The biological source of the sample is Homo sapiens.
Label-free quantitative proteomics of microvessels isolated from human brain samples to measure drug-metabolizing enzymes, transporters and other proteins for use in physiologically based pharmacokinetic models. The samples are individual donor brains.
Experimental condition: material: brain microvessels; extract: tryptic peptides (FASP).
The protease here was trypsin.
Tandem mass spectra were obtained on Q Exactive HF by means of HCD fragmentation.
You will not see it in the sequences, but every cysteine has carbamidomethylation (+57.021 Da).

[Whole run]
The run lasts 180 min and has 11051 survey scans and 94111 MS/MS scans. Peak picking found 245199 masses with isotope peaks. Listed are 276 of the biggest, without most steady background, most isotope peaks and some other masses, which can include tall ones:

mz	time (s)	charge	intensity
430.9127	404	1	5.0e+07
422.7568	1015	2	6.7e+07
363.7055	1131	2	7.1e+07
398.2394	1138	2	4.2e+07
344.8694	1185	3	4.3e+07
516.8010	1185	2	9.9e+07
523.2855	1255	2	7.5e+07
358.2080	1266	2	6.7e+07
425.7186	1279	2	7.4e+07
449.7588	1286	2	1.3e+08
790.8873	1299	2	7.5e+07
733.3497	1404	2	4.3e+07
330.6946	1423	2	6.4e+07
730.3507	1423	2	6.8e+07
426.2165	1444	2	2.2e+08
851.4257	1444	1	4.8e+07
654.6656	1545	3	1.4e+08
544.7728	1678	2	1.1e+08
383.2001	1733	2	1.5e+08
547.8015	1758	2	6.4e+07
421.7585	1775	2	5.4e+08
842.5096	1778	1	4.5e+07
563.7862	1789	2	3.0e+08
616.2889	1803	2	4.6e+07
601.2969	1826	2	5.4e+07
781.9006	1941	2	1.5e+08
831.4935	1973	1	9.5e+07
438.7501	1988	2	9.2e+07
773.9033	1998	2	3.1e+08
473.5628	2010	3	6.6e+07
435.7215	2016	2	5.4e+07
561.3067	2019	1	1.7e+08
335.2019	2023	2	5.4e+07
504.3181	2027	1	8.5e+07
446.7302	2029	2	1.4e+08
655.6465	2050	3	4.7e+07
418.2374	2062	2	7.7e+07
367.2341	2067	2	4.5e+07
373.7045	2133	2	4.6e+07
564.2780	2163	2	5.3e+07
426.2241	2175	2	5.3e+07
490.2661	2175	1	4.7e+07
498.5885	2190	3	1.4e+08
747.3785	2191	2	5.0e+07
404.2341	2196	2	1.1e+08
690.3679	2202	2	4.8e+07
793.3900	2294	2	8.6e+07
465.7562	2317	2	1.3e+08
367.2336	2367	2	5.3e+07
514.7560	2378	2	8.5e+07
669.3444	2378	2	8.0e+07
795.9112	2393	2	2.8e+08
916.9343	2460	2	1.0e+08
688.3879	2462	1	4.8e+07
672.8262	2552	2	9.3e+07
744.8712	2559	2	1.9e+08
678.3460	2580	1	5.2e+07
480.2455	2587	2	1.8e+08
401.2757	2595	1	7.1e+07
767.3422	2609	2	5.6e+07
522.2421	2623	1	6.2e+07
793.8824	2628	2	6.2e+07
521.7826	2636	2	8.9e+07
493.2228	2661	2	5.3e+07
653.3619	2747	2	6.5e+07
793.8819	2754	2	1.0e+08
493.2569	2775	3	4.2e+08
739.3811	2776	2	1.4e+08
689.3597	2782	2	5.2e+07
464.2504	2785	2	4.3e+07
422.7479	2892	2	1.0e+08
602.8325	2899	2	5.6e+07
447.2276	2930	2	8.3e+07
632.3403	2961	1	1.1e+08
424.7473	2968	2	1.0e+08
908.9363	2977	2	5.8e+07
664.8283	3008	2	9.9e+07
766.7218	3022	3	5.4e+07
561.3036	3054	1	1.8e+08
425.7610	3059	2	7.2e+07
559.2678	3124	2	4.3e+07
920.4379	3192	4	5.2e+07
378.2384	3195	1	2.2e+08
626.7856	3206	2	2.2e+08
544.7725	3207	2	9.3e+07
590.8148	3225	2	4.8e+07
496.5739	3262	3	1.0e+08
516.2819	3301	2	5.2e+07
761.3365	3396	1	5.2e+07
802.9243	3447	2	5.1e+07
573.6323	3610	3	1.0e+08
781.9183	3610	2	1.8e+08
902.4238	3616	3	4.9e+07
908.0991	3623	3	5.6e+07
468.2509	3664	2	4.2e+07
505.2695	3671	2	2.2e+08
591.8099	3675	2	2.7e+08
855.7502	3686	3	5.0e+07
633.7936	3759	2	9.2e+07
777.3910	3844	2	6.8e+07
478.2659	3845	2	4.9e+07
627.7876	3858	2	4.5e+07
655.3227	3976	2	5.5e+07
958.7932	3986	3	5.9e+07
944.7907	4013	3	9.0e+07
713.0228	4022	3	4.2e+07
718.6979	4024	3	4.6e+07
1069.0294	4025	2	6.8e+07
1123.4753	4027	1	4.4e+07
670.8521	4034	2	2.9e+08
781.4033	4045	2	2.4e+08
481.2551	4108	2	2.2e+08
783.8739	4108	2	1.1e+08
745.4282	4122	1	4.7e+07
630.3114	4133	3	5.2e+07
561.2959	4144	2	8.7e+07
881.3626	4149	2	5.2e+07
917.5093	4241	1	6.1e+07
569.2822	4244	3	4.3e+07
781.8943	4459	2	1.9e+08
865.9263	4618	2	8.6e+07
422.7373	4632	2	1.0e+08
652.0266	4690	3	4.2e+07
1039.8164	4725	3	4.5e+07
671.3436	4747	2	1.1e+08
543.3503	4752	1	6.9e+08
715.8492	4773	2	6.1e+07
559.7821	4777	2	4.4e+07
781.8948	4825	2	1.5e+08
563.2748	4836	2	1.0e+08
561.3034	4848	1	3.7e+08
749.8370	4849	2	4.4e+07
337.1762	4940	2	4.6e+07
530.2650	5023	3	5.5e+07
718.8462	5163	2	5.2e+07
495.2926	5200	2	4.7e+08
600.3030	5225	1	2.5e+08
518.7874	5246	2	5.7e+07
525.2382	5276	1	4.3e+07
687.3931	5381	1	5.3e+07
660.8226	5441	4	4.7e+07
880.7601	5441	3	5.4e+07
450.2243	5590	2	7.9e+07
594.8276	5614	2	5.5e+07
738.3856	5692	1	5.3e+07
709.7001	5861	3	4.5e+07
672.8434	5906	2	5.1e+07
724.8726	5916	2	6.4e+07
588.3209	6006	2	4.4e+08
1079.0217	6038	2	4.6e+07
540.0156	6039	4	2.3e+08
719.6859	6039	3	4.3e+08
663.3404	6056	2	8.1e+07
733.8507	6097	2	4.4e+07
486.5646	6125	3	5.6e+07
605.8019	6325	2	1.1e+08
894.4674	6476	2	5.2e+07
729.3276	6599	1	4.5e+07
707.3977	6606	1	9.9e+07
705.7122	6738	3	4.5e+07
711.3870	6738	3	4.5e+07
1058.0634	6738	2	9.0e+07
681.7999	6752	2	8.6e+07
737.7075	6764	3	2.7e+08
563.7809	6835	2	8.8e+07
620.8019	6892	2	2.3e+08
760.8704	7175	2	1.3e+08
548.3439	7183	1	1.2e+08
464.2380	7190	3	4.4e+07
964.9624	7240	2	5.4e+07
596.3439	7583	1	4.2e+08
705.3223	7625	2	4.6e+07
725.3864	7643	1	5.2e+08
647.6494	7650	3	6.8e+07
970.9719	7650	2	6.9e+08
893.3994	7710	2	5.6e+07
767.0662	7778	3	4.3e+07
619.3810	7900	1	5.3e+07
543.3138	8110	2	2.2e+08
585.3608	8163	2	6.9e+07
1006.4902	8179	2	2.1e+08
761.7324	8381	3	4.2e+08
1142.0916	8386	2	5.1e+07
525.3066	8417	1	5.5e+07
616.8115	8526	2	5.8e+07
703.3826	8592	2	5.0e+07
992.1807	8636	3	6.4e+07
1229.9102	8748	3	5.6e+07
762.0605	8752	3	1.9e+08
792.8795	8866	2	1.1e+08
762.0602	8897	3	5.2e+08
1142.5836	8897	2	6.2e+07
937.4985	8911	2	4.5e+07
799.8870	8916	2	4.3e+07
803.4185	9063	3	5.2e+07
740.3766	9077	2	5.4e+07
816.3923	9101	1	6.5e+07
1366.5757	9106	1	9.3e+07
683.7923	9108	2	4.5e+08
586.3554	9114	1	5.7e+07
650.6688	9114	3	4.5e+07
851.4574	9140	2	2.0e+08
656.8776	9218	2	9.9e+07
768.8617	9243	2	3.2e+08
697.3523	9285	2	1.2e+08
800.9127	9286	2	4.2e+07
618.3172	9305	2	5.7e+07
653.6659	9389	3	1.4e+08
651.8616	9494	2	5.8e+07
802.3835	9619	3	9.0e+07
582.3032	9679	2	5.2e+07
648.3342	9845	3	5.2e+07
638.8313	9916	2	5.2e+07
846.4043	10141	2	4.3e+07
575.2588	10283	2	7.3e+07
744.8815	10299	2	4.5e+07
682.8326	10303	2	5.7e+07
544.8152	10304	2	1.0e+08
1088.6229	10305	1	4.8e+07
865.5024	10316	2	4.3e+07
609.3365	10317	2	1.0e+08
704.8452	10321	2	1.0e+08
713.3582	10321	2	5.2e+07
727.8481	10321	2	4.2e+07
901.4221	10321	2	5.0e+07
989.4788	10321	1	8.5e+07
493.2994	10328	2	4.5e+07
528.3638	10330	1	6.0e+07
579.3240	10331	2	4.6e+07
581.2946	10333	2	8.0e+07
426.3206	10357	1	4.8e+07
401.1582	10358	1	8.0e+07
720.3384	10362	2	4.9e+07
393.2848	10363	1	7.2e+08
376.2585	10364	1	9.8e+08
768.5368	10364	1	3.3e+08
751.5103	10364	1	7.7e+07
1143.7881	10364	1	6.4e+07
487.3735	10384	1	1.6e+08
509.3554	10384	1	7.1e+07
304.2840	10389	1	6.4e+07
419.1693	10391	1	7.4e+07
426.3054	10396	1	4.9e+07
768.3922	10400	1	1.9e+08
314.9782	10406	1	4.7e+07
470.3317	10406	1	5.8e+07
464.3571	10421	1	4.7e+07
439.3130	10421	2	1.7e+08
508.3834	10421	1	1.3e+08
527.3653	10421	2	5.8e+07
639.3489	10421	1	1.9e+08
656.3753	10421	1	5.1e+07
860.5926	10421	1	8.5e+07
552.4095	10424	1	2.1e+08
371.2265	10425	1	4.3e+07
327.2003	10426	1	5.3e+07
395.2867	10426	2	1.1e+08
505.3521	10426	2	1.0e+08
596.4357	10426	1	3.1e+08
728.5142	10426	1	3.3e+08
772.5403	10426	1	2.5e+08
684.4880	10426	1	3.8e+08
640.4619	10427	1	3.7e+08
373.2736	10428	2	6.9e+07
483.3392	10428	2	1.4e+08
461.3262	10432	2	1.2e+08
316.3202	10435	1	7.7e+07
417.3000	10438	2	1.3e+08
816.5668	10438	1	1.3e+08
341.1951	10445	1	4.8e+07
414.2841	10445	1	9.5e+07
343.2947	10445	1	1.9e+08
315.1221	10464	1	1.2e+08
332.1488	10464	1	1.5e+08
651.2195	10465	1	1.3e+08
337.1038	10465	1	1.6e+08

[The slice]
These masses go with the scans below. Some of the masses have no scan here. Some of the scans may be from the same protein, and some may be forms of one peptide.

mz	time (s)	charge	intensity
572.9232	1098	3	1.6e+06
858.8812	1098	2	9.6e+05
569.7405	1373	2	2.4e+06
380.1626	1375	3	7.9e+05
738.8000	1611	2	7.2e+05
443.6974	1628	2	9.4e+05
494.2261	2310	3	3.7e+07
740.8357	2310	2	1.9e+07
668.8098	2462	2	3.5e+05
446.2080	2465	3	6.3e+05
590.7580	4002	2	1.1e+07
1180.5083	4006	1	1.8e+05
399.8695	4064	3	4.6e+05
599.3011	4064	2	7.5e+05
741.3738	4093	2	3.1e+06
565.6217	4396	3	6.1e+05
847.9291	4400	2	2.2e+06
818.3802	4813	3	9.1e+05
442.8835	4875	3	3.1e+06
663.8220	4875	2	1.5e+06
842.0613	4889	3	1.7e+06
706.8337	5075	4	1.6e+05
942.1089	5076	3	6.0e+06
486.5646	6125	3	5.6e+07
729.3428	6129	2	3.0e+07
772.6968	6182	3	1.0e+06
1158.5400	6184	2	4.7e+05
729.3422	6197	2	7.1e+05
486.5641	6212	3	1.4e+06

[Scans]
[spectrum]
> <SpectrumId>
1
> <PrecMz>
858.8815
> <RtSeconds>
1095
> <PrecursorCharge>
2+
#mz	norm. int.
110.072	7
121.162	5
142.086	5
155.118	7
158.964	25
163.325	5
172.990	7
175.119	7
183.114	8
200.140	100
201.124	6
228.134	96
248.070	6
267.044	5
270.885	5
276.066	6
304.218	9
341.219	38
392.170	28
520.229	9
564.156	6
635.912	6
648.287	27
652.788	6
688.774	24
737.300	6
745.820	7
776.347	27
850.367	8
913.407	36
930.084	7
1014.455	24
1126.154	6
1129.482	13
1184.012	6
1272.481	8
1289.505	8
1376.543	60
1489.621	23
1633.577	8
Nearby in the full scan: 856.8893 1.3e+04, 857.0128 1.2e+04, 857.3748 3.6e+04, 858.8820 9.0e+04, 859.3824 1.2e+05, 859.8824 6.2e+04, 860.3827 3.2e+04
Top candidate: NLLSCDTHQQQGCR 99%
Source protein: Tubulointerstitial nephritis antigen-like (TINAGL1, Q9GZM7)
Peak identities: 200.140 (a2), 228.134 (b2), 1376.543 (y11), 341.219 (b3), 913.407 (y7), 392.170 (y3), 648.287 (y5), 776.347 (y6), 1014.455 (y8), 688.774 (y11^2+), 1489.621 (y12), 1129.482 (y9), 520.229 (y4), 183.114 (internal-LS-H2O), 850.367 (precursor-NH3^2+), 1289.505 (y10), 1272.481 (y10-NH3), 175.119 (y1), 110.072 (imm(H)), 276.066 (internal-CD), 248.070 (internal-SC), 201.124 (internal-LS)

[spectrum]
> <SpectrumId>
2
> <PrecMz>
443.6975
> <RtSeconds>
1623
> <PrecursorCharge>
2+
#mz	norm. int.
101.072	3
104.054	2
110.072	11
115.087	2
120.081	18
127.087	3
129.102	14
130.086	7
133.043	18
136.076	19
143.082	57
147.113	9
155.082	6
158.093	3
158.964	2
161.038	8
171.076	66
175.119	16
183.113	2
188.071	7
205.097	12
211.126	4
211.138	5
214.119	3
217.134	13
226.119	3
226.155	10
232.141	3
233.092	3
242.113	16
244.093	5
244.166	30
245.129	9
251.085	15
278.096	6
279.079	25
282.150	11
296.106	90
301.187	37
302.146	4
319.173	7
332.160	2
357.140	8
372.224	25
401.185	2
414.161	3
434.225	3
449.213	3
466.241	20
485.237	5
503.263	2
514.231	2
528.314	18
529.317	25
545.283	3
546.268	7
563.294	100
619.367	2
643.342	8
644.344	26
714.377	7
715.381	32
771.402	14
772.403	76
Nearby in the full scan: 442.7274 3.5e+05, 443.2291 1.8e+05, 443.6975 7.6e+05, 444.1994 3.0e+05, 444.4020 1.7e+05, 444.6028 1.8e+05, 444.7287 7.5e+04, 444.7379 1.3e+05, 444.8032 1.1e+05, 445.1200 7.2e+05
Top candidate: CYPFSGR 99%
Source protein: Tubulointerstitial nephritis antigen-like (TINAGL1, Q9GZM7)
Peak identities: 563.294 (y5), 296.106 (a2), 466.241 (y4), 136.076 (imm(Y)), 120.081 (imm(F)), 133.043 (a1), 175.119 (y1), 282.150 (y5^2+), 546.268 (y5-NH3), 319.173 (y3), 302.146 (y3-NH3), 158.093 (y1-NH3), 545.283 (y5-H2O), 232.141 (y2), 449.213 (y4-NH3), 332.160 (internal-PFS)

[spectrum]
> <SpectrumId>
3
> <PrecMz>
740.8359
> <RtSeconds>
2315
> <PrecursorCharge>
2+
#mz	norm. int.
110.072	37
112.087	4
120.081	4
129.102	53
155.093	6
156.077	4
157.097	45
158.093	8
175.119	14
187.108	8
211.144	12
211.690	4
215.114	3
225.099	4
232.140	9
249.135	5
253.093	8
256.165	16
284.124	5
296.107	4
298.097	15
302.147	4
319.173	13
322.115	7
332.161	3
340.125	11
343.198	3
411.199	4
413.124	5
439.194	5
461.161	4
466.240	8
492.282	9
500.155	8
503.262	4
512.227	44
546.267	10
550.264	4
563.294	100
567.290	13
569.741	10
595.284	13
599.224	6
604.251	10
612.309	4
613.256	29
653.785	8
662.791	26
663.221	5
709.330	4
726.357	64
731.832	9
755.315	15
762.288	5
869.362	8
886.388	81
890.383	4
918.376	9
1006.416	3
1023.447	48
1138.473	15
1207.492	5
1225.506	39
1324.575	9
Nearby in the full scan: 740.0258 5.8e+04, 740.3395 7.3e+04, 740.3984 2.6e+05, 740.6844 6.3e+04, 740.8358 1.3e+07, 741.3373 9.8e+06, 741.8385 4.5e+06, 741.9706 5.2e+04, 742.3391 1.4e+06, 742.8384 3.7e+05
Against scan 2, this peptide measures about 594.28 Da heavier. Recurring here: scan 2's y1, y2, y3, y4 and y5.
Top candidate: GVVSDHCYPFSGR 99%
Source protein: Tubulointerstitial nephritis antigen-like (TINAGL1, Q9GZM7)
Peak identities: 563.294 (y5), 886.388 (y7), 726.357 (y6), 129.102 (a2), 1023.447 (y8), 157.097 (b2), 512.227 (y8^2+), 1225.506 (y10), 110.072 (imm(H)), 613.256 (y10^2+), 662.791 (y11^2+), 256.165 (b3), 298.097 (internal-HC), 1138.473 (y9), 755.315 (b7), 175.119 (y1), 567.290 (a6), 319.173 (y3), 595.284 (b6), 340.125 (internal-SDH), 546.267 (y5-NH3), 604.251 (y10-H2O^2+), 569.741 (y9^2+), 1324.575 (y11), 918.376 (b8), 232.140 (y2), 731.832 (precursor-H2O^2+), 466.240 (y4), 500.155 (internal-SDHC), 869.362 (y7-NH3), 187.108 (internal-VS), 253.093 (internal-DH), 653.785 (b12^2+), 158.093 (y1-NH3), 322.115 (internal-SDH-H2O), 439.194 (internal-VSDH), 413.124 (internal-DHC), 1207.492 (y10-H2O), 709.330 (y6-NH3), 890.383 (a8), 302.147 (y3-NH3), 461.161 (internal-HCY), 225.099 (internal-DH-CO), 112.087 (imm(R-NH3)), 120.081 (imm(F)), 1006.416 (y8-NH3), 343.198 (b4), 215.114 (y2-NH3), 332.161 (internal-PFS)

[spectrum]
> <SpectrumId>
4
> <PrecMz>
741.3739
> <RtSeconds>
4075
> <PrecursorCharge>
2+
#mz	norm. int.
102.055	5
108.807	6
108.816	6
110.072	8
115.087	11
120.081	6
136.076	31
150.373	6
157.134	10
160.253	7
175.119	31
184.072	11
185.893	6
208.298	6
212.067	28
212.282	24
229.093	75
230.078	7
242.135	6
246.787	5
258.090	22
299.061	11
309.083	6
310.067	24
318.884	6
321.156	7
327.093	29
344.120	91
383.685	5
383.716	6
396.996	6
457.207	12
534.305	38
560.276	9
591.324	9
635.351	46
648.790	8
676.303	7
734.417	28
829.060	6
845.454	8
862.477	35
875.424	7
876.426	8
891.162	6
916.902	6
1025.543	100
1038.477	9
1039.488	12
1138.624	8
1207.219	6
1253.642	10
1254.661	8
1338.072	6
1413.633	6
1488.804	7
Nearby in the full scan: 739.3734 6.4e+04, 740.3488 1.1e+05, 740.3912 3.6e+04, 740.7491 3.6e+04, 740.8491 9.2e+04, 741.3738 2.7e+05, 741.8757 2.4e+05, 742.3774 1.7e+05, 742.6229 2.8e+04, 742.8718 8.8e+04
Top candidate: NNDIYQVTPVYR 99%
Source protein: Tubulointerstitial nephritis antigen-like (TINAGL1, Q9GZM7)
Peak identities: 1025.543 (y8), 344.120 (b3), 229.093 (b2), 635.351 (y5), 534.305 (y4), 862.477 (y7), 175.119 (y1), 136.076 (imm(Y)), 327.093 (b3-NH3), 734.417 (y6), 212.067 (b2-NH3), 457.207 (b4), 1253.642 (y10), 845.454 (y7-NH3), 1138.624 (y9), 321.156 (y2-NH3), 230.078 (internal-ND)

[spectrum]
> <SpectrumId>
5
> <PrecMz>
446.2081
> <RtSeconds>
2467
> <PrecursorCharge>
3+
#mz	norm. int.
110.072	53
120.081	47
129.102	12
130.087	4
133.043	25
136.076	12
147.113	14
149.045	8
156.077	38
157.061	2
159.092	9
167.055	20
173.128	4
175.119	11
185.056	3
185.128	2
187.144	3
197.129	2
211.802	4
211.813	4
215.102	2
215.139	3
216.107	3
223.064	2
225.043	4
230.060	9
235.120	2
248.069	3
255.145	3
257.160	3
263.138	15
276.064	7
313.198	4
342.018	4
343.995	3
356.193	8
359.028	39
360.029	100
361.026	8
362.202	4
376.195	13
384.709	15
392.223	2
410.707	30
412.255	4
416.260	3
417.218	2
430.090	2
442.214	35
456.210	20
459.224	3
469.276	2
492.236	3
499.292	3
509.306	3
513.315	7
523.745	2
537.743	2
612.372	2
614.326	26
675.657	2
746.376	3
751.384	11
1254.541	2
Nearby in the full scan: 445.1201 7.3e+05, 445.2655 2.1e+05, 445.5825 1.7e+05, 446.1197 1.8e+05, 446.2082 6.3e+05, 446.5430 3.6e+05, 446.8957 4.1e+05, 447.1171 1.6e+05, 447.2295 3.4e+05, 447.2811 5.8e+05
Top candidate: RGVVSDHCYPF 99%
Source protein: Tubulointerstitial nephritis antigen-like (TINAGL1, Q9GZM7)
Peak identities: 110.072 (imm(H)), 120.081 (imm(F)), 614.326 (b6), 133.043 (imm(C(cam))), 456.210 (b8^2+), 263.138 (y2), 376.195 (b7^2+), 136.076 (imm(Y)), 751.384 (b7), 313.198 (b3), 537.743 (b9^2+)

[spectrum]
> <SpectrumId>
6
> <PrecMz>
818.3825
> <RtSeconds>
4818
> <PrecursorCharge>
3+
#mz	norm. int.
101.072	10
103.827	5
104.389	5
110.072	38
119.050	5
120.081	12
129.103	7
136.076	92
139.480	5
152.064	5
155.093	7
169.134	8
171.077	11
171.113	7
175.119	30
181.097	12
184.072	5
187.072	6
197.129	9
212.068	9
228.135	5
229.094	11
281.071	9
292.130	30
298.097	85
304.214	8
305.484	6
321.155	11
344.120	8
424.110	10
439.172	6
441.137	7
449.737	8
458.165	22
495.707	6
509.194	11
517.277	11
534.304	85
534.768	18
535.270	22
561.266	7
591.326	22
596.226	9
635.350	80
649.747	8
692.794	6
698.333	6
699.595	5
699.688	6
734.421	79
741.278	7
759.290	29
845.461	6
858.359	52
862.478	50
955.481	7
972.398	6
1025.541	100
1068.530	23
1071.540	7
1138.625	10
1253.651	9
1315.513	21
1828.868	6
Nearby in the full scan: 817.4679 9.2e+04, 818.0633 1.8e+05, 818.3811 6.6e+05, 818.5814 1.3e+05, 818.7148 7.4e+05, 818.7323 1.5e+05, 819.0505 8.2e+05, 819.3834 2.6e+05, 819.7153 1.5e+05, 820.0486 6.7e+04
Compared with scan 4, this peptide measures about 971.39 Da heavier. The peaks in common include that scan's y1, y4, y5, y6, y7, y8, y9 and y10. Moved by the same mass: that scan's b3 to 1315.513 (b11 here).
Top candidate: HCPNSYVNNNDIYQVTPVYR 99%
Source protein: Tubulointerstitial nephritis antigen-like (TINAGL1, Q9GZM7)
Peak identities: 1025.541 (y8), 136.076 (imm(Y)), 298.097 (b2), 534.304 (y4), 635.350 (y5), 734.421 (y6), 858.359 (b7), 862.478 (y7), 110.072 (imm(H)), 175.119 (y1), 292.130 (internal-YQ), 759.290 (b6), 458.165 (internal-NNND), 1315.513 (b11), 229.094 (internal-NN), 509.194 (b4), 321.155 (y2-NH3), 517.277 (y4-NH3), 101.072 (imm(Q)), 1138.625 (y9), 596.226 (b5), 197.129 (internal-PV), 1253.651 (y10), 169.134 (internal-PV-CO), 649.747 (b11-NH3^2+), 344.120 (internal-NND), 561.266 (internal-PNSYV), 741.278 (b6-H2O), 972.398 (b8), 228.135 (internal-QV)

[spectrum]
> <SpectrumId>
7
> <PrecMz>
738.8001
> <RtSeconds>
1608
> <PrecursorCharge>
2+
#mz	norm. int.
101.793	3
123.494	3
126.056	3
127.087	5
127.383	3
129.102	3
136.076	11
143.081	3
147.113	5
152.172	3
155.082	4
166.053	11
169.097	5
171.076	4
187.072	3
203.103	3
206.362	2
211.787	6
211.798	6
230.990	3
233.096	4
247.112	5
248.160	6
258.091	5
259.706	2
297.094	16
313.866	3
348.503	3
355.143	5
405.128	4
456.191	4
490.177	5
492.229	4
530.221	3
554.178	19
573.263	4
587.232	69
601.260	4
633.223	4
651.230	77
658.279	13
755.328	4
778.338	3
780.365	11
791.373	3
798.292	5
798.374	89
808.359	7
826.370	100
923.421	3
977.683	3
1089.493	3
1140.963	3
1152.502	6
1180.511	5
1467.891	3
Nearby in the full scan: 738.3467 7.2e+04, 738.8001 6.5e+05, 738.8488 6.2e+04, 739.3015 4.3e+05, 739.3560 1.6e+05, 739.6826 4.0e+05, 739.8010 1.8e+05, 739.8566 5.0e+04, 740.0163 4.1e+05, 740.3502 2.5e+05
Top candidate: ERDEAGPAPPCMM[+15.9949] 95%
Source protein: Tubulointerstitial nephritis antigen-like (TINAGL1, Q9GZM7)
Peak identities: 826.370 (b8), 798.374 (a8), 651.230 (y5), 587.232 (y5-CH4SO), 554.178 (y4), 297.094 (y2), 658.279 (b6), 166.053 (y1), 808.359 (b8-H2O), 258.091 (internal-PC), 169.097 (internal-PA), 1180.511 (b11), 355.143 (internal-PPC), 127.087 (internal-GP-CO), 490.177 (y4-CH4SO), 755.328 (b7), 573.263 (a5), 233.096 (y2-CH4SO), 601.260 (b5), 155.082 (internal-GP), 923.421 (b9), 530.221 (b4)

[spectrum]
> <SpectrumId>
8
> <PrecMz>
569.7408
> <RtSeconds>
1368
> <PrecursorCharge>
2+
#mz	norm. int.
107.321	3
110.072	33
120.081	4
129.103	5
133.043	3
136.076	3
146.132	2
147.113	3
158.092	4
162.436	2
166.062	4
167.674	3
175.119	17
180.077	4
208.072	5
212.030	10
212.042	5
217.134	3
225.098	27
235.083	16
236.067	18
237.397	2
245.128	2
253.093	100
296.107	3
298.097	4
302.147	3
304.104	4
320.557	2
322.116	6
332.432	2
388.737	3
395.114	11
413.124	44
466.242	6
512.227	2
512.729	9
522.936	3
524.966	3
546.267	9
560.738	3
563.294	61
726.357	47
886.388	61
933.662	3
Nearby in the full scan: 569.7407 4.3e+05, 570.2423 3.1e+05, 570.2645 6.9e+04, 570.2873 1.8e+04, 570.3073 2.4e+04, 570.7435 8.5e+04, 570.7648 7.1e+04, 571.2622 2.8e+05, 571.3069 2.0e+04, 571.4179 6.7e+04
Compared with scan 2, this peptide measures about 252.09 Da heavier. Shared peaks include that scan's y1, y4 and y5.
Top candidate: DHCYPFSGR 99%
Source protein: Tubulointerstitial nephritis antigen-like (TINAGL1, Q9GZM7)
Peak identities: 253.093 (b2), 886.388 (y7), 563.294 (y5), 726.357 (y6), 413.124 (b3), 110.072 (imm(H)), 225.098 (a2), 175.119 (y1), 235.083 (b2-H2O), 395.114 (b3-H2O), 546.267 (y5-NH3), 466.242 (y4), 298.097 (internal-HC), 120.081 (imm(F)), 158.092 (y1-NH3), 133.043 (imm(C(cam))), 302.147 (y3-NH3), 217.134 (internal-PF-CO), 136.076 (imm(Y)), 560.738 (precursor-H2O^2+), 512.227 (y8^2+), 245.128 (internal-PF)

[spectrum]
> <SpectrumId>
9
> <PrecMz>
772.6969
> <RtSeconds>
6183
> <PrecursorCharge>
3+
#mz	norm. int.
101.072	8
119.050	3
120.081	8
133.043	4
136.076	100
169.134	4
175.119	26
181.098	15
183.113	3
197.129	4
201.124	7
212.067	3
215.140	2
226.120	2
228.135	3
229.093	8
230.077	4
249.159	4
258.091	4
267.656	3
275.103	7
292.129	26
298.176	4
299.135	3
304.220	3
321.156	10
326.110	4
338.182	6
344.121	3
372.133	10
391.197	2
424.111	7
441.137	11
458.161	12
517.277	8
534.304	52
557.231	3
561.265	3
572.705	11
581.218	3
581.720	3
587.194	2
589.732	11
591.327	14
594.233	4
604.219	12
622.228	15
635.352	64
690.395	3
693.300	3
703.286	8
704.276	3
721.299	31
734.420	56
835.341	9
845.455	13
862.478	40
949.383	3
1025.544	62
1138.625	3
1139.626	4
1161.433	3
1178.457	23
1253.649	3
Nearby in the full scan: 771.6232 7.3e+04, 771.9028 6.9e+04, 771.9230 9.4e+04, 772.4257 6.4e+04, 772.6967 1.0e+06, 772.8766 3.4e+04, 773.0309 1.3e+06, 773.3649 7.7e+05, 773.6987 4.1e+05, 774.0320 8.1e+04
Against scan 6, the neutral mass is about 137.06 Da lighter. Shared peaks include scan 6's y1, y4, y5, y6, y7, y8, y9 and y10. Moved by the same mass: scan 6's b4 to 372.133 (b3 here), b6 to 622.228 (b5 here), b7 to 721.299 (b6 here), b8 to 835.341 (b7 here), b11 to 1178.457 (b10 here).
Top candidate: CPNSYVNNNDIYQVTPVYR 99%
Source protein: Tubulointerstitial nephritis antigen-like (TINAGL1, Q9GZM7)
Peak identities: 136.076 (imm(Y)), 635.352 (y5), 1025.544 (y8), 734.420 (y6), 534.304 (y4), 862.478 (y7), 721.299 (b6), 292.129 (internal-YQ), 175.119 (y1), 1178.457 (b10), 622.228 (b5), 845.455 (y7-NH3), 458.161 (internal-NNND), 604.219 (b5-H2O), 321.156 (y2-NH3), 372.133 (b3), 835.341 (b7), 229.093 (internal-NN), 101.072 (imm(Q)), 517.277 (y4-NH3), 703.286 (b6-H2O), 201.124 (internal-VT), 338.182 (y2), 133.043 (a1), 169.134 (internal-PV-CO), 258.091 (b2), 298.176 (internal-VTP), 594.233 (a5), 230.077 (internal-ND), 197.129 (internal-PV), 1139.626 (y9 iso1), 1161.433 (b10-NH3), 267.656 (y4^2+), 1138.625 (y9), 344.121 (internal-NND), 693.300 (a6), 1253.649 (y10), 299.135 (internal-PNS), 183.113 (internal-VT-H2O), 704.276 (b6-NH3), 228.135 (internal-QV), 949.383 (b8), 561.265 (internal-PNSYV), 391.197 (internal-YQV)

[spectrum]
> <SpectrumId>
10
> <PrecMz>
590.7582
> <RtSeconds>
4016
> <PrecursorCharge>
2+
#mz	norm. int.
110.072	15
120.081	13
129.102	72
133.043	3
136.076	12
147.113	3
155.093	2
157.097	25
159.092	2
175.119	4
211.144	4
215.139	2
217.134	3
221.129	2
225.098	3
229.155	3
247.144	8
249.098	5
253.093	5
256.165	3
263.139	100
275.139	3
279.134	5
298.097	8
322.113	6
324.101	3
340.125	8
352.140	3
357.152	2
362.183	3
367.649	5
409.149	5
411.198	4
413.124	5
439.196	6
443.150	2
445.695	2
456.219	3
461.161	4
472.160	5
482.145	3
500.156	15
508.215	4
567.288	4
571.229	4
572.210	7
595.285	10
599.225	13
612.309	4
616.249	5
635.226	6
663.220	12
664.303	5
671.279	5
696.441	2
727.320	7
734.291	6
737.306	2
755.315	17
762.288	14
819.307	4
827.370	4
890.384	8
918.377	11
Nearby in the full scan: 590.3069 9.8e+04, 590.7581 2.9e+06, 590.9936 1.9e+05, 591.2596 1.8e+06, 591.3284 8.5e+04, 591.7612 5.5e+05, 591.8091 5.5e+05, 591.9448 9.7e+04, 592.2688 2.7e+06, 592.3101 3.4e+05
Relative to scan 5, the neutral mass is about 156.10 Da lighter. Recurring here: that scan's y2. Shifted by that mass: scan 5's b3 to 157.097 (b2 here), b7 to 595.285 (b6 here).
Top candidate: GVVSDHCYPF 98%
Source protein: Tubulointerstitial nephritis antigen-like (TINAGL1, Q9GZM7)
Peak identities: 263.139 (y2), 129.102 (a2), 157.097 (b2), 755.315 (b7), 110.072 (imm(H)), 500.156 (internal-SDHC), 120.081 (imm(F)), 136.076 (imm(Y)), 918.377 (b8), 595.285 (b6), 340.125 (internal-SDH), 890.384 (a8), 298.097 (internal-HC), 727.320 (a7), 322.113 (internal-SDH-H2O), 439.196 (internal-VSDH), 413.124 (internal-DHC), 253.093 (internal-DH), 567.288 (a6), 461.161 (internal-HCY), 508.215 (b9^2+), 256.165 (b3), 133.043 (imm(C(cam))), 324.101 (internal-CY), 225.098 (internal-DH-CO), 737.306 (b7-H2O)

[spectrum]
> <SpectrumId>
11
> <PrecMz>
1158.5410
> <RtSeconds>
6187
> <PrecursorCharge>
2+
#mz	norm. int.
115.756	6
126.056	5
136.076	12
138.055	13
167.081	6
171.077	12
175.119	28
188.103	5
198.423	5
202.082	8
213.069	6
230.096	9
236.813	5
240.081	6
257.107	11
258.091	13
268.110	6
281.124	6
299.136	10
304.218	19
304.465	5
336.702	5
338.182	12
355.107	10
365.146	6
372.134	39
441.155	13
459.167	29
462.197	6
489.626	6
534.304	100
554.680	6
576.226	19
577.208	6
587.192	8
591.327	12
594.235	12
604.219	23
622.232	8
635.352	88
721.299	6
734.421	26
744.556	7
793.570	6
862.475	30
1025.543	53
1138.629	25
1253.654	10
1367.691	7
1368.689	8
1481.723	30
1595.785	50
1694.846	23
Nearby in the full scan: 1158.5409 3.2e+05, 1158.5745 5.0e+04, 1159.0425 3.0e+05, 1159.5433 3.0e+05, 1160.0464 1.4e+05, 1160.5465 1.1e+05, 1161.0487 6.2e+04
The same neutral mass as scan 9, at another charge and at about the same time. The peaks in common include scan 9's y2, y4, y5, y6, y7, y8, y9 and y10.
Top candidate: CPNSYVNNNDIYQVTPVYR 99%
Source protein: Tubulointerstitial nephritis antigen-like (TINAGL1, Q9GZM7)
Peak identities: 534.304 (y4), 635.352 (y5), 1025.543 (y8), 1595.785 (y13), 372.134 (b3), 862.475 (y7), 459.167 (b4), 175.119 (y1), 734.421 (y6), 1138.629 (y9), 604.219 (b5-H2O), 1694.846 (y14), 441.155 (b4-H2O), 258.091 (b2), 338.182 (y2), 594.235 (a5), 136.076 (imm(Y)), 299.136 (internal-PNS), 1253.654 (y10), 355.107 (b3-NH3), 230.096 (a2), 622.232 (b5), 1368.689 (y11 iso1), 202.082 (internal-NS), 1367.691 (y11), 281.124 (internal-PNS-H2O), 462.197 (internal-PNSY), 721.299 (b6), 240.081 (b2-H2O), 365.146 (internal-NSY)

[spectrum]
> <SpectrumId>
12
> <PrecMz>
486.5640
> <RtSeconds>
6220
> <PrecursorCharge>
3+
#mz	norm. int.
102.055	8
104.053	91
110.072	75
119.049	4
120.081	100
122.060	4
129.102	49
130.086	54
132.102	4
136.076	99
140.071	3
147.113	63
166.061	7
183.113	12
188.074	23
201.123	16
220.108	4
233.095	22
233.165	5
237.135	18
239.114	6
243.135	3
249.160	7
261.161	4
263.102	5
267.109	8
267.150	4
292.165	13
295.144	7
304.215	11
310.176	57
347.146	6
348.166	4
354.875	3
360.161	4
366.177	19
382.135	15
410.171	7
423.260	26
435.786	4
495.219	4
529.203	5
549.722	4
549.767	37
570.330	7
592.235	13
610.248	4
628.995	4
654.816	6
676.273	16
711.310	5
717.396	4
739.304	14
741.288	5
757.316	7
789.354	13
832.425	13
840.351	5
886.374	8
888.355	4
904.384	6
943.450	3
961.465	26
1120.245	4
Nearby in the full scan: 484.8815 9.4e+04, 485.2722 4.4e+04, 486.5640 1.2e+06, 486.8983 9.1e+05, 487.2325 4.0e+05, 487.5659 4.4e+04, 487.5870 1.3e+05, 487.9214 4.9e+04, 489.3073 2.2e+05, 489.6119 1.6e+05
Top candidate: MEVHEDFFLYK 99%
Source protein: Tubulointerstitial nephritis antigen-like (TINAGL1, Q9GZM7)
Peak identities: 120.081 (imm(F)), 136.076 (imm(Y)), 104.053 (imm(M)), 110.072 (imm(H)), 147.113 (y1), 310.176 (y2), 130.086 (y1-NH3), 129.102 (y1-H2O), 549.767 (y8^2+), 423.260 (y3), 961.465 (y7), 233.095 (a2), 366.177 (internal-EVH), 237.135 (internal-VH), 382.135 (internal-HED), 292.165 (y2-H2O), 832.425 (y6), 102.055 (imm(E)), 267.109 (internal-HE), 410.171 (internal-DFF), 570.330 (y4), 295.144 (internal-FF), 654.816 (y10-H2O^2+), 239.114 (internal-HE-CO), 529.203 (internal-HEDF), 233.165 (internal-FL-CO), 741.288 (b6), 263.102 (internal-DF), 261.161 (internal-FL), 717.396 (y5), 360.161 (b3), 348.166 (internal-EVH-H2O), 495.219 (internal-EVHE), 888.355 (b7), 267.150 (internal-FF-CO), 943.450 (y7-H2O)

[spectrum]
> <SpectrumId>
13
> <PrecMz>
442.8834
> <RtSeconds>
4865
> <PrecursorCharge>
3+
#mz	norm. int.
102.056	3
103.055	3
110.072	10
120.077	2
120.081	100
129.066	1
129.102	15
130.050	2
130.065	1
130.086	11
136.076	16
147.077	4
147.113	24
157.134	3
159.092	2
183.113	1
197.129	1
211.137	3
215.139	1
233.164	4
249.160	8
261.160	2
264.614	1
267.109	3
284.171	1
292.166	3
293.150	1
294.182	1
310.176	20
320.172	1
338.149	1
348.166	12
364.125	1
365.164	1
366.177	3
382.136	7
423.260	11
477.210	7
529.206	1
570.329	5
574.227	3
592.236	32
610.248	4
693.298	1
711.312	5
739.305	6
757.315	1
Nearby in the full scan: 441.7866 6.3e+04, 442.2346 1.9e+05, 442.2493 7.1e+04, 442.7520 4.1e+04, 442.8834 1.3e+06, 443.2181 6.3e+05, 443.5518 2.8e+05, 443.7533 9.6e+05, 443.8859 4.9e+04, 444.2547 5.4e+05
Against scan 12, the neutral mass is about 131.04 Da lighter. Recurring here: scan 12's y1, y2, y3 and y4. Shifted by that mass: that scan's b6 to 610.248 (b5 here), b7 to 757.315 (b6 here).
Top candidate: EVHEDFFLYK 99%
Source protein: Tubulointerstitial nephritis antigen-like (TINAGL1, Q9GZM7)
Peak identities: 120.081 (imm(F)), 592.236 (b5-H2O), 147.113 (y1), 310.176 (y2), 136.076 (imm(Y)), 129.102 (y1-H2O), 348.166 (b3-H2O), 423.260 (y3), 130.086 (y1-NH3), 110.072 (imm(H)), 382.136 (internal-HED), 477.210 (b4-H2O), 739.305 (b6-H2O), 570.329 (y4), 610.248 (b5), 233.164 (internal-FL-CO), 147.077 (y2-NH3^2+), 102.056 (a1), 267.109 (internal-HE), 292.166 (y2-H2O), 366.177 (b3), 261.160 (internal-FL), 293.150 (y2-NH3), 364.125 (internal-HED-H2O), 757.315 (b6), 529.206 (internal-HEDF)

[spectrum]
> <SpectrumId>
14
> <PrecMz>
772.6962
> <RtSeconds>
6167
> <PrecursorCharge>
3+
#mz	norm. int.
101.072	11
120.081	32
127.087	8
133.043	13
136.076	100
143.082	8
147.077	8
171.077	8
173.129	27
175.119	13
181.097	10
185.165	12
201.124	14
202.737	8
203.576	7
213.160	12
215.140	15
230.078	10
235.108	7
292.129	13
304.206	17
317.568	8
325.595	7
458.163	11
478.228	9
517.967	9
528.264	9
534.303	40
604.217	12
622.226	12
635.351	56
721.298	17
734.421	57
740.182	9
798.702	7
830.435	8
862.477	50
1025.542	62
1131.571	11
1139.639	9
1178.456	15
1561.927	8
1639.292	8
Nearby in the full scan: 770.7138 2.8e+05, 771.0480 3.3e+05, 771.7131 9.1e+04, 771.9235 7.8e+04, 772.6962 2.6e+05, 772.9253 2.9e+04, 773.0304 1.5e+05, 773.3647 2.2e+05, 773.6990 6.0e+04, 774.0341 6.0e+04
Same neutral mass as scan 11, at another charge and at about the same time. The peaks in common include that scan's b5, b6, y1, y4, y5, y6, y7 and y8.
Top candidate: CPNSYVNNNDIYQVTPVYR 99%
Source protein: Tubulointerstitial nephritis antigen-like (TINAGL1, Q9GZM7)
Peak identities: 136.076 (imm(Y)), 1025.542 (y8), 734.421 (y6), 635.351 (y5), 862.477 (y7), 534.303 (y4), 173.129 (internal-VT-CO), 721.298 (b6), 1178.456 (b10), 201.124 (internal-VT), 175.119 (y1), 292.129 (internal-YQ), 133.043 (a1), 622.226 (b5), 604.217 (b5-H2O), 458.163 (internal-NNND), 101.072 (imm(Q)), 230.078 (internal-ND)

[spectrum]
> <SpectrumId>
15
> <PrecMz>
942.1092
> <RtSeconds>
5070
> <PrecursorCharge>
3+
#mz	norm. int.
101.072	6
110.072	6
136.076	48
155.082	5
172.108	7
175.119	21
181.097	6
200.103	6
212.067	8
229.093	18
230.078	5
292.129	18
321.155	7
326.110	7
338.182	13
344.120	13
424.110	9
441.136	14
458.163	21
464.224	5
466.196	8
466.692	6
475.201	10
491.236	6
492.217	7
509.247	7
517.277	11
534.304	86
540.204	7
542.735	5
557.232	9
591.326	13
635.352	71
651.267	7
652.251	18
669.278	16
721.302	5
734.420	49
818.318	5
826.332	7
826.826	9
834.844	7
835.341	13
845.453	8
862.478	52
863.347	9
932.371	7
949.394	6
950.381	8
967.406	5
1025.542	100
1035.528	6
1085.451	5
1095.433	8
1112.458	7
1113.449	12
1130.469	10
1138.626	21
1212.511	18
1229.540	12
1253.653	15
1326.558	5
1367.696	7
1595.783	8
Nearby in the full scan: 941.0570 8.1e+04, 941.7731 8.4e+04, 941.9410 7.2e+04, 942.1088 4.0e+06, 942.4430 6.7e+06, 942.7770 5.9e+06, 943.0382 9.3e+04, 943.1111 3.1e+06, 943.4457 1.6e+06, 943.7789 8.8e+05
Relative to scan 6, the neutral mass is about 371.18 Da heavier. Recurring here: that scan's y1, y4, y5, y6, y7, y8, y9 and y10. Moved by the same mass: scan 6's b2 to 669.278 (b6 here), b5 to 967.406 (b9 here), b6 to 1130.469 (b10 here), b7 to 1229.540 (b11 here).
Top candidate: QATAHCPNSYVNNNDIYQVTPVYR 99%
Source protein: Tubulointerstitial nephritis antigen-like (TINAGL1, Q9GZM7)
Peak identities: 1025.542 (y8), 534.304 (y4), 635.352 (y5), 862.478 (y7), 734.420 (y6), 136.076 (imm(Y)), 1138.626 (y9), 458.163 (internal-NNND), 175.119 (y1), 292.129 (internal-YQ), 652.251 (b6-NH3), 229.093 (internal-NN), 1212.511 (b11-NH3), 669.278 (b6), 1253.653 (y10), 835.341 (b15-NH3^2+), 338.182 (y2), 344.120 (internal-NND), 1229.540 (b11), 1113.449 (b10-NH3), 517.277 (y4-NH3), 1130.469 (b10), 475.201 (b9-H2O^2+), 863.347 (b8-NH3), 1595.783 (y13), 950.381 (b9-NH3), 845.453 (y7-NH3), 1367.696 (y11), 1112.458 (b10-H2O), 172.108 (a2), 509.247 (b5), 492.217 (b5-NH3), 651.267 (b6-H2O), 321.155 (y2-NH3), 834.844 (b15-H2O^2+), 949.394 (b9-H2O), 101.072 (a1), 110.072 (imm(H)), 491.236 (b5-H2O), 200.103 (b2), 230.078 (internal-ND), 1326.558 (b12-NH3), 967.406 (b9)

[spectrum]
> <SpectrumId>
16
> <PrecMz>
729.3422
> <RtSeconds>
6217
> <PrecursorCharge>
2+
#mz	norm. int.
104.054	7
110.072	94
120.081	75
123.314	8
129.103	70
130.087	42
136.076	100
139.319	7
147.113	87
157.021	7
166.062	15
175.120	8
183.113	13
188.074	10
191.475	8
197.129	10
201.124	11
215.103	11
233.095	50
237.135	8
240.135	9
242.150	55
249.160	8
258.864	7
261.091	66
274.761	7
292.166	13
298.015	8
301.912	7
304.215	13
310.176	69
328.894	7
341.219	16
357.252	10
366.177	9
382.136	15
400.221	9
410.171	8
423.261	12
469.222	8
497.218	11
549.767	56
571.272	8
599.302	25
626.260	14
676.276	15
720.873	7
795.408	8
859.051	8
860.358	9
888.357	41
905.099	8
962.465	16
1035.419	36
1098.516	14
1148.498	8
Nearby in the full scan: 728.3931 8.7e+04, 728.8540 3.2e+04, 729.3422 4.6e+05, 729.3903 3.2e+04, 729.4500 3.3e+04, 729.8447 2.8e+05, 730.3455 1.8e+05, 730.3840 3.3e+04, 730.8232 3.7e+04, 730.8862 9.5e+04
The same neutral mass as scan 12, at another charge and at about the same time. Shared peaks include that scan's b7, y1, y2, y3 and y8^2+.
Top candidate: MEVHEDFFLYK 99%
Source protein: Tubulointerstitial nephritis antigen-like (TINAGL1, Q9GZM7)
Peak identities: 136.076 (imm(Y)), 110.072 (imm(H)), 147.113 (y1), 120.081 (imm(F)), 129.103 (y1-H2O), 310.176 (y2), 261.091 (b2), 549.767 (y8^2+), 233.095 (a2), 130.087 (y1-NH3), 888.357 (b7), 1035.419 (b8), 599.302 (y9^2+), 382.136 (internal-HED), 1098.516 (y8), 626.260 (b5), 292.166 (y2-H2O), 423.261 (y3), 497.218 (b4), 366.177 (internal-EVH), 860.358 (a7), 410.171 (internal-DFF), 1148.498 (b9), 237.135 (internal-VH), 469.222 (a4), 104.054 (imm(M))

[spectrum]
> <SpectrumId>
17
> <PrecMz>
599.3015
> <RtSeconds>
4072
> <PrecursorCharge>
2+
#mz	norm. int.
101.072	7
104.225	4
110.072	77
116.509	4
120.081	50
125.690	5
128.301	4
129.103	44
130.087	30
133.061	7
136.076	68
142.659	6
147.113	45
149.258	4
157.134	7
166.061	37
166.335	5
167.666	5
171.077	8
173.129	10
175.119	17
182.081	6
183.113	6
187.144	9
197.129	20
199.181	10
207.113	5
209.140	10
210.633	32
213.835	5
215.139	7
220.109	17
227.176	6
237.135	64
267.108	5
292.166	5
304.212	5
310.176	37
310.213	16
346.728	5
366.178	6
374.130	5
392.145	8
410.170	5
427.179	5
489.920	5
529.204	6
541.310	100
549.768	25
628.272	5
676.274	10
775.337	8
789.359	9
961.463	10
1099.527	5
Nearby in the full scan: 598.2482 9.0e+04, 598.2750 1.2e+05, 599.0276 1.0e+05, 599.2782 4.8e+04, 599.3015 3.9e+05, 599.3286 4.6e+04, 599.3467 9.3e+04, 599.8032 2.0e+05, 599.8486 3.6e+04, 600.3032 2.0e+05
Compared with scan 13, this peptide measures about 129.04 Da lighter. The peaks in common include that scan's y1 and y2. Shifted by that mass: that scan's b3 to 237.135 (b2 here), b6 to 628.272 (b5 here).
Top candidate: VHEDFFLYK 99%
Source protein: Tubulointerstitial nephritis antigen-like (TINAGL1, Q9GZM7)
Peak identities: 110.072 (imm(H)), 136.076 (imm(Y)), 237.135 (b2), 120.081 (imm(F)), 147.113 (y1), 129.103 (y1-H2O), 310.176 (y2), 130.087 (y1-NH3), 549.768 (y8^2+), 209.140 (a2), 961.463 (y7), 775.337 (b6), 392.145 (internal-EDF), 366.178 (b3), 529.204 (internal-HEDF), 267.108 (internal-HE), 628.272 (b5), 410.170 (internal-DFF), 292.166 (y2-H2O)

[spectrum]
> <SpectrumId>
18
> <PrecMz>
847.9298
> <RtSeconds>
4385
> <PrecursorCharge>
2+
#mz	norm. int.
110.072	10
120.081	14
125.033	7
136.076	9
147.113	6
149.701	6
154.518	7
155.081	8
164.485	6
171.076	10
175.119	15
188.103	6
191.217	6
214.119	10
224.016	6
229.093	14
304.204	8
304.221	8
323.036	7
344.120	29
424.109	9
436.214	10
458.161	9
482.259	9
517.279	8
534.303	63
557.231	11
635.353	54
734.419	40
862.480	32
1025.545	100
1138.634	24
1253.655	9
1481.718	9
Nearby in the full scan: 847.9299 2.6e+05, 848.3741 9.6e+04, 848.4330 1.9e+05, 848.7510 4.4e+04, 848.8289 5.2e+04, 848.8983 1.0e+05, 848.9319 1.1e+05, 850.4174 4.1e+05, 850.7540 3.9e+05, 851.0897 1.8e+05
Relative to scan 4, this peptide measures about 213.11 Da heavier. Recurring here: scan 4's y1, y4, y5, y6, y7, y8, y9 and y10. Moved by the same mass: scan 4's b3 to 557.231 (b5 here).
Top candidate: VNNNDIYQVTPVYR 99%
Source protein: Tubulointerstitial nephritis antigen-like (TINAGL1, Q9GZM7)
Peak identities: 1025.545 (y8), 534.303 (y4), 635.353 (y5), 734.419 (y6), 862.480 (y7), 344.120 (internal-NND), 1138.634 (y9), 175.119 (y1), 229.093 (internal-NN), 557.231 (b5), 214.119 (b2), 136.076 (imm(Y)), 458.161 (internal-NNND), 1253.655 (y10), 517.279 (y4-NH3)

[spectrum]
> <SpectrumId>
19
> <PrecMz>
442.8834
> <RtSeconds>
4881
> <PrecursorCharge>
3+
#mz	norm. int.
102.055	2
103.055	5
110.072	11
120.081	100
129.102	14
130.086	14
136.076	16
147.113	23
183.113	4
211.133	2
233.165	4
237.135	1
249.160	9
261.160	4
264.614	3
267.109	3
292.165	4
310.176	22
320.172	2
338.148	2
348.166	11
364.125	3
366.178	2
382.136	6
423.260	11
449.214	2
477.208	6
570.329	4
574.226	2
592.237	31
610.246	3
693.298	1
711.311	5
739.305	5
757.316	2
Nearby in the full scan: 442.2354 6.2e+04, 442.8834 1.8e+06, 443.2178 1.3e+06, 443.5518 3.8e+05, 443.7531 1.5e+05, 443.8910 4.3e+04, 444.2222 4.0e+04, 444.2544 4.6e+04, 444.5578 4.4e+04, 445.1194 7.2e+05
Same precursor as scan 13 and at about the same time. Shared peaks include scan 13's b3, b5, b6, y1, y2, y3 and y4.
Top candidate: EVHEDFFLYK 99%
Source protein: Tubulointerstitial nephritis antigen-like (TINAGL1, Q9GZM7)
Peak identities: 120.081 (imm(F)), 592.237 (b5-H2O), 147.113 (y1), 310.176 (y2), 136.076 (imm(Y)), 129.102 (y1-H2O), 130.086 (y1-NH3), 423.260 (y3), 348.166 (b3-H2O), 110.072 (imm(H)), 477.208 (b4-H2O), 382.136 (internal-HED), 739.305 (b6-H2O), 233.165 (internal-FL-CO), 570.329 (y4), 261.160 (internal-FL), 292.165 (y2-H2O), 267.109 (internal-HE), 610.246 (b5), 364.125 (internal-HED-H2O), 366.178 (b3), 757.316 (b6), 102.055 (a1), 237.135 (internal-VH)

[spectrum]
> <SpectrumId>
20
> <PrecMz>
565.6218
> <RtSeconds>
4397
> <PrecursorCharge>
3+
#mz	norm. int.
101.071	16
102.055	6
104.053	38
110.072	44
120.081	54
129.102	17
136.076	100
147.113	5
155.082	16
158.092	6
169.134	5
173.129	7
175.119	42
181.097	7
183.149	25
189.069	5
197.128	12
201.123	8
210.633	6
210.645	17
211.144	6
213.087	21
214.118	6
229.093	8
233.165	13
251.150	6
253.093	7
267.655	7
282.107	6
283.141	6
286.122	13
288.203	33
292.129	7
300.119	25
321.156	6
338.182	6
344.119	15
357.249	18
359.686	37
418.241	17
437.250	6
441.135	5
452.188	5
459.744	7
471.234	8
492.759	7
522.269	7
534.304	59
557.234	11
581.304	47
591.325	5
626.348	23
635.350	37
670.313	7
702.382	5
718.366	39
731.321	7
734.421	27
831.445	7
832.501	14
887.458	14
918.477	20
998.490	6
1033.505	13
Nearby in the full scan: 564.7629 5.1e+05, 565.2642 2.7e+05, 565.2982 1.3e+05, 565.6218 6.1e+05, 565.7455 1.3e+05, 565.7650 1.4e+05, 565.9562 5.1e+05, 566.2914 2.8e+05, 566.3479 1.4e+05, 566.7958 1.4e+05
The same neutral mass as scan 18, in a different charge state and at about the same time. Shared peaks include scan 18's b2, b5, y1, y4, y5 and y6.
Top candidate: VNNNDIYQVTPVYR 99%
Source protein: Tubulointerstitial nephritis antigen-like (TINAGL1, Q9GZM7)
Peak identities: 136.076 (imm(Y)), 534.304 (y4), 175.119 (y1), 635.350 (y5), 734.421 (y6), 101.071 (imm(Q)), 344.119 (internal-NND), 557.234 (b5), 670.313 (b6), 267.655 (y4^2+), 158.092 (y1-NH3), 214.118 (b2), 437.250 (y3), 338.182 (y2), 321.156 (y2-NH3)

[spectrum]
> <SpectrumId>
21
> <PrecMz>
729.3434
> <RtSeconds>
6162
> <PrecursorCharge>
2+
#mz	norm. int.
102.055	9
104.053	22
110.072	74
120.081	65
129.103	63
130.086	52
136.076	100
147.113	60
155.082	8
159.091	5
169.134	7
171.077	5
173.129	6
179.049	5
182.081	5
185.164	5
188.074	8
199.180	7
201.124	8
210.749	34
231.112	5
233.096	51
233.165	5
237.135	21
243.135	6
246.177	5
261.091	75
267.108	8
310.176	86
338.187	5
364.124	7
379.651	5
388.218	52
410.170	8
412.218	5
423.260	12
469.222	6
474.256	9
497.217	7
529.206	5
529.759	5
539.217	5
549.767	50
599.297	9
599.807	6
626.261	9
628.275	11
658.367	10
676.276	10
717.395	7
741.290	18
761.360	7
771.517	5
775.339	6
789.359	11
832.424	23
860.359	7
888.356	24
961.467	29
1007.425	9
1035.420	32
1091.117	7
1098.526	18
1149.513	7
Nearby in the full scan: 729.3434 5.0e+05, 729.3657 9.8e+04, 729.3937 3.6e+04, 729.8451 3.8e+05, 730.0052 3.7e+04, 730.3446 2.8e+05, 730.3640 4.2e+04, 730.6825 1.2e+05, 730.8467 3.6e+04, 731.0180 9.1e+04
The same neutral mass as scan 12, in a different charge state. The peaks in common include scan 12's b7, y1, y2, y3, y5, y6, y7 and y8^2+.
Top candidate: MEVHEDFFLYK 99%
Source protein: Tubulointerstitial nephritis antigen-like (TINAGL1, Q9GZM7)
Peak identities: 136.076 (imm(Y)), 310.176 (y2), 261.091 (b2), 110.072 (imm(H)), 120.081 (imm(F)), 129.103 (y1-H2O), 147.113 (y1), 130.086 (y1-NH3), 233.096 (a2), 549.767 (y8^2+), 1035.420 (b8), 961.467 (y7), 888.356 (b7), 832.424 (y6), 104.053 (imm(M)), 237.135 (internal-VH), 1098.526 (y8), 741.290 (b6), 423.260 (y3), 1007.425 (a8), 599.297 (y9^2+), 626.261 (b5), 102.055 (imm(E)), 267.108 (internal-HE), 410.170 (internal-DFF), 717.395 (y5), 497.217 (b4), 860.359 (a7), 469.222 (a4), 539.217 (internal-EDFF), 529.206 (internal-HEDF)

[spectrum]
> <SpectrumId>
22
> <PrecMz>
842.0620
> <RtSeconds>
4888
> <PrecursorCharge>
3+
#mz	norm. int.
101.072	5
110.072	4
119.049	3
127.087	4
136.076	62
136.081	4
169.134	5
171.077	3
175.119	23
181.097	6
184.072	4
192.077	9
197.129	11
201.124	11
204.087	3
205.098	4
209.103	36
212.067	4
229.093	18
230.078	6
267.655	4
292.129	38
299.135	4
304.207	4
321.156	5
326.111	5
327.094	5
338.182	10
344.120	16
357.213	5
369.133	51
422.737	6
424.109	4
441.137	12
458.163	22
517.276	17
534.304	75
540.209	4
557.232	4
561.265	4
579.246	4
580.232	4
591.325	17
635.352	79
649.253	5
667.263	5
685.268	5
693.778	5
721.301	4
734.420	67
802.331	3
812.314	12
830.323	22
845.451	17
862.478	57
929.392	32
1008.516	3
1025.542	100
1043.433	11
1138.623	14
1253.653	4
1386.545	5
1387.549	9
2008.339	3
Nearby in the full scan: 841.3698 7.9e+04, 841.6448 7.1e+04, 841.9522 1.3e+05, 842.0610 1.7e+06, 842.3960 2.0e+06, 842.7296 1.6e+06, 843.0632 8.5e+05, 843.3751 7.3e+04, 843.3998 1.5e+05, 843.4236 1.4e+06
Compared with scan 6, the neutral mass is about 71.04 Da heavier. Shared peaks include scan 6's y1, y4, y5, y6, y7, y8, y9 and y10. Shifted by that mass: that scan's b2 to 369.133 (b3 here), b4 to 580.232 (b5 here), b5 to 667.263 (b6 here), b6 to 830.323 (b7 here), b7 to 929.392 (b8 here).
Top candidate: AHCPNSYVNNNDIYQVTPVYR 99%
Source protein: Tubulointerstitial nephritis antigen-like (TINAGL1, Q9GZM7)
Peak identities: 1025.542 (y8), 635.352 (y5), 534.304 (y4), 734.420 (y6), 136.076 (imm(Y)), 862.478 (y7), 369.133 (b3), 292.129 (internal-YQ), 209.103 (b2), 929.392 (b8), 175.119 (y1), 458.163 (internal-NNND), 830.323 (b7), 229.093 (internal-NN), 517.276 (y4-NH3), 845.451 (y7-NH3), 344.120 (internal-NND), 1138.623 (y9), 812.314 (b7-H2O), 197.129 (internal-PV), 201.124 (internal-VT), 1043.433 (b9), 338.182 (y2), 230.078 (internal-ND), 422.737 (y7-H2O^2+), 321.156 (y2-NH3), 1386.545 (b12), 169.134 (internal-PV-CO), 101.072 (imm(Q)), 685.268 (b12-NH3^2+), 649.253 (b6-H2O), 693.778 (b12^2+), 667.263 (b6), 267.655 (y4^2+), 110.072 (imm(H)), 561.265 (internal-PNSYV), 580.232 (b5), 579.246 (b10^2+), 1253.653 (y10), 299.135 (internal-PNS), 1008.516 (y8-NH3), 802.331 (a7)

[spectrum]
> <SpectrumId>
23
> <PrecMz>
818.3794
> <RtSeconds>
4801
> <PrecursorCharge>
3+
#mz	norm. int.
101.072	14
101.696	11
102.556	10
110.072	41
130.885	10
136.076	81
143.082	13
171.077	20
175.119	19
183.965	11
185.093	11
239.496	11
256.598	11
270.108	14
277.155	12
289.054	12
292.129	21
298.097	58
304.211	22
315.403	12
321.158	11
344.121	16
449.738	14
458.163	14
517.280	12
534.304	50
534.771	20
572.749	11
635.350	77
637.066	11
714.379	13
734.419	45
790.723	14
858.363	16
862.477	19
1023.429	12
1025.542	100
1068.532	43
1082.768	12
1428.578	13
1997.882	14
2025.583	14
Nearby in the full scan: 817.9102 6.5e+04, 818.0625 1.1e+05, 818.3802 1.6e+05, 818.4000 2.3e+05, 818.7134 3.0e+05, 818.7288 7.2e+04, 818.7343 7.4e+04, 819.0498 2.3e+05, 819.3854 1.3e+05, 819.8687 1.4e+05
Same precursor as scan 6 and at about the same time. The peaks in common include scan 6's b2, b7, y1, y4, y5, y6, y7 and y8.
Top candidate: HCPNSYVNNNDIYQVTPVYR 90%
Source protein: Tubulointerstitial nephritis antigen-like (TINAGL1, Q9GZM7)
Peak identities: 1025.542 (y8), 136.076 (imm(Y)), 635.350 (y5), 298.097 (b2), 534.304 (y4), 734.419 (y6), 110.072 (imm(H)), 292.129 (internal-YQ), 175.119 (y1), 862.477 (y7), 858.363 (b7), 344.121 (internal-NND), 101.072 (imm(Q)), 458.163 (internal-NNND), 517.280 (y4-NH3), 277.155 (internal-IY), 321.158 (y2-NH3)

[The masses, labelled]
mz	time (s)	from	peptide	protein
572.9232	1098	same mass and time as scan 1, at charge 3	NLLSCDTHQQQGCR	TINAGL1
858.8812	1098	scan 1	NLLSCDTHQQQGCR	TINAGL1
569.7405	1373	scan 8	DHCYPFSGR	TINAGL1
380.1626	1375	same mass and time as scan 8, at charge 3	DHCYPFSGR	TINAGL1
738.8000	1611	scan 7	ERDEAGPAPPCMM[+15.9949]	TINAGL1
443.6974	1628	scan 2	CYPFSGR	TINAGL1
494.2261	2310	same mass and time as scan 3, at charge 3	GVVSDHCYPFSGR	TINAGL1
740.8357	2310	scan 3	GVVSDHCYPFSGR	TINAGL1
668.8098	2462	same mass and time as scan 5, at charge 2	RGVVSDHCYPF	TINAGL1
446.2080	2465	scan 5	RGVVSDHCYPF	TINAGL1
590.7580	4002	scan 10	GVVSDHCYPF	TINAGL1
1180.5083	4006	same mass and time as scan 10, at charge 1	GVVSDHCYPF	TINAGL1
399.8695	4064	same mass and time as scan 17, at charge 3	VHEDFFLYK	TINAGL1
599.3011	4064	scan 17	VHEDFFLYK	TINAGL1
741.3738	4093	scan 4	NNDIYQVTPVYR	TINAGL1
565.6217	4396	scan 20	VNNNDIYQVTPVYR	TINAGL1
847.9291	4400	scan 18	VNNNDIYQVTPVYR	TINAGL1
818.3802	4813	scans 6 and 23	HCPNSYVNNNDIYQVTPVYR	TINAGL1
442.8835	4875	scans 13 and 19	EVHEDFFLYK	TINAGL1
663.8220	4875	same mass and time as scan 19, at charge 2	EVHEDFFLYK	TINAGL1
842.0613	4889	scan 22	AHCPNSYVNNNDIYQVTPVYR	TINAGL1
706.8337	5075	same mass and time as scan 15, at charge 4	QATAHCPNSYVNNNDIYQVTPVYR	TINAGL1
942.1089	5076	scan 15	QATAHCPNSYVNNNDIYQVTPVYR	TINAGL1
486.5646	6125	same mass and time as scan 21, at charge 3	MEVHEDFFLYK	TINAGL1
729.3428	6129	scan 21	MEVHEDFFLYK	TINAGL1
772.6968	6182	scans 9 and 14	CPNSYVNNNDIYQVTPVYR	TINAGL1
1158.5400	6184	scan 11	CPNSYVNNNDIYQVTPVYR	TINAGL1
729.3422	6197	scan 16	MEVHEDFFLYK	TINAGL1
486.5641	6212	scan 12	MEVHEDFFLYK	TINAGL1

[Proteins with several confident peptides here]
- Scans 1, 2, 3, 4, 5, 6, 7, 8, 9, 10, 11, 12, 13, 14, 15, 16, 17, 18, 19, 20, 21, 22 and 23: 16 peptides of Tubulointerstitial nephritis antigen-like (TINAGL1, Q9GZM7). These scans cover residues 258-271, 285-311, 322-345 and 367-377 of its 467 residues.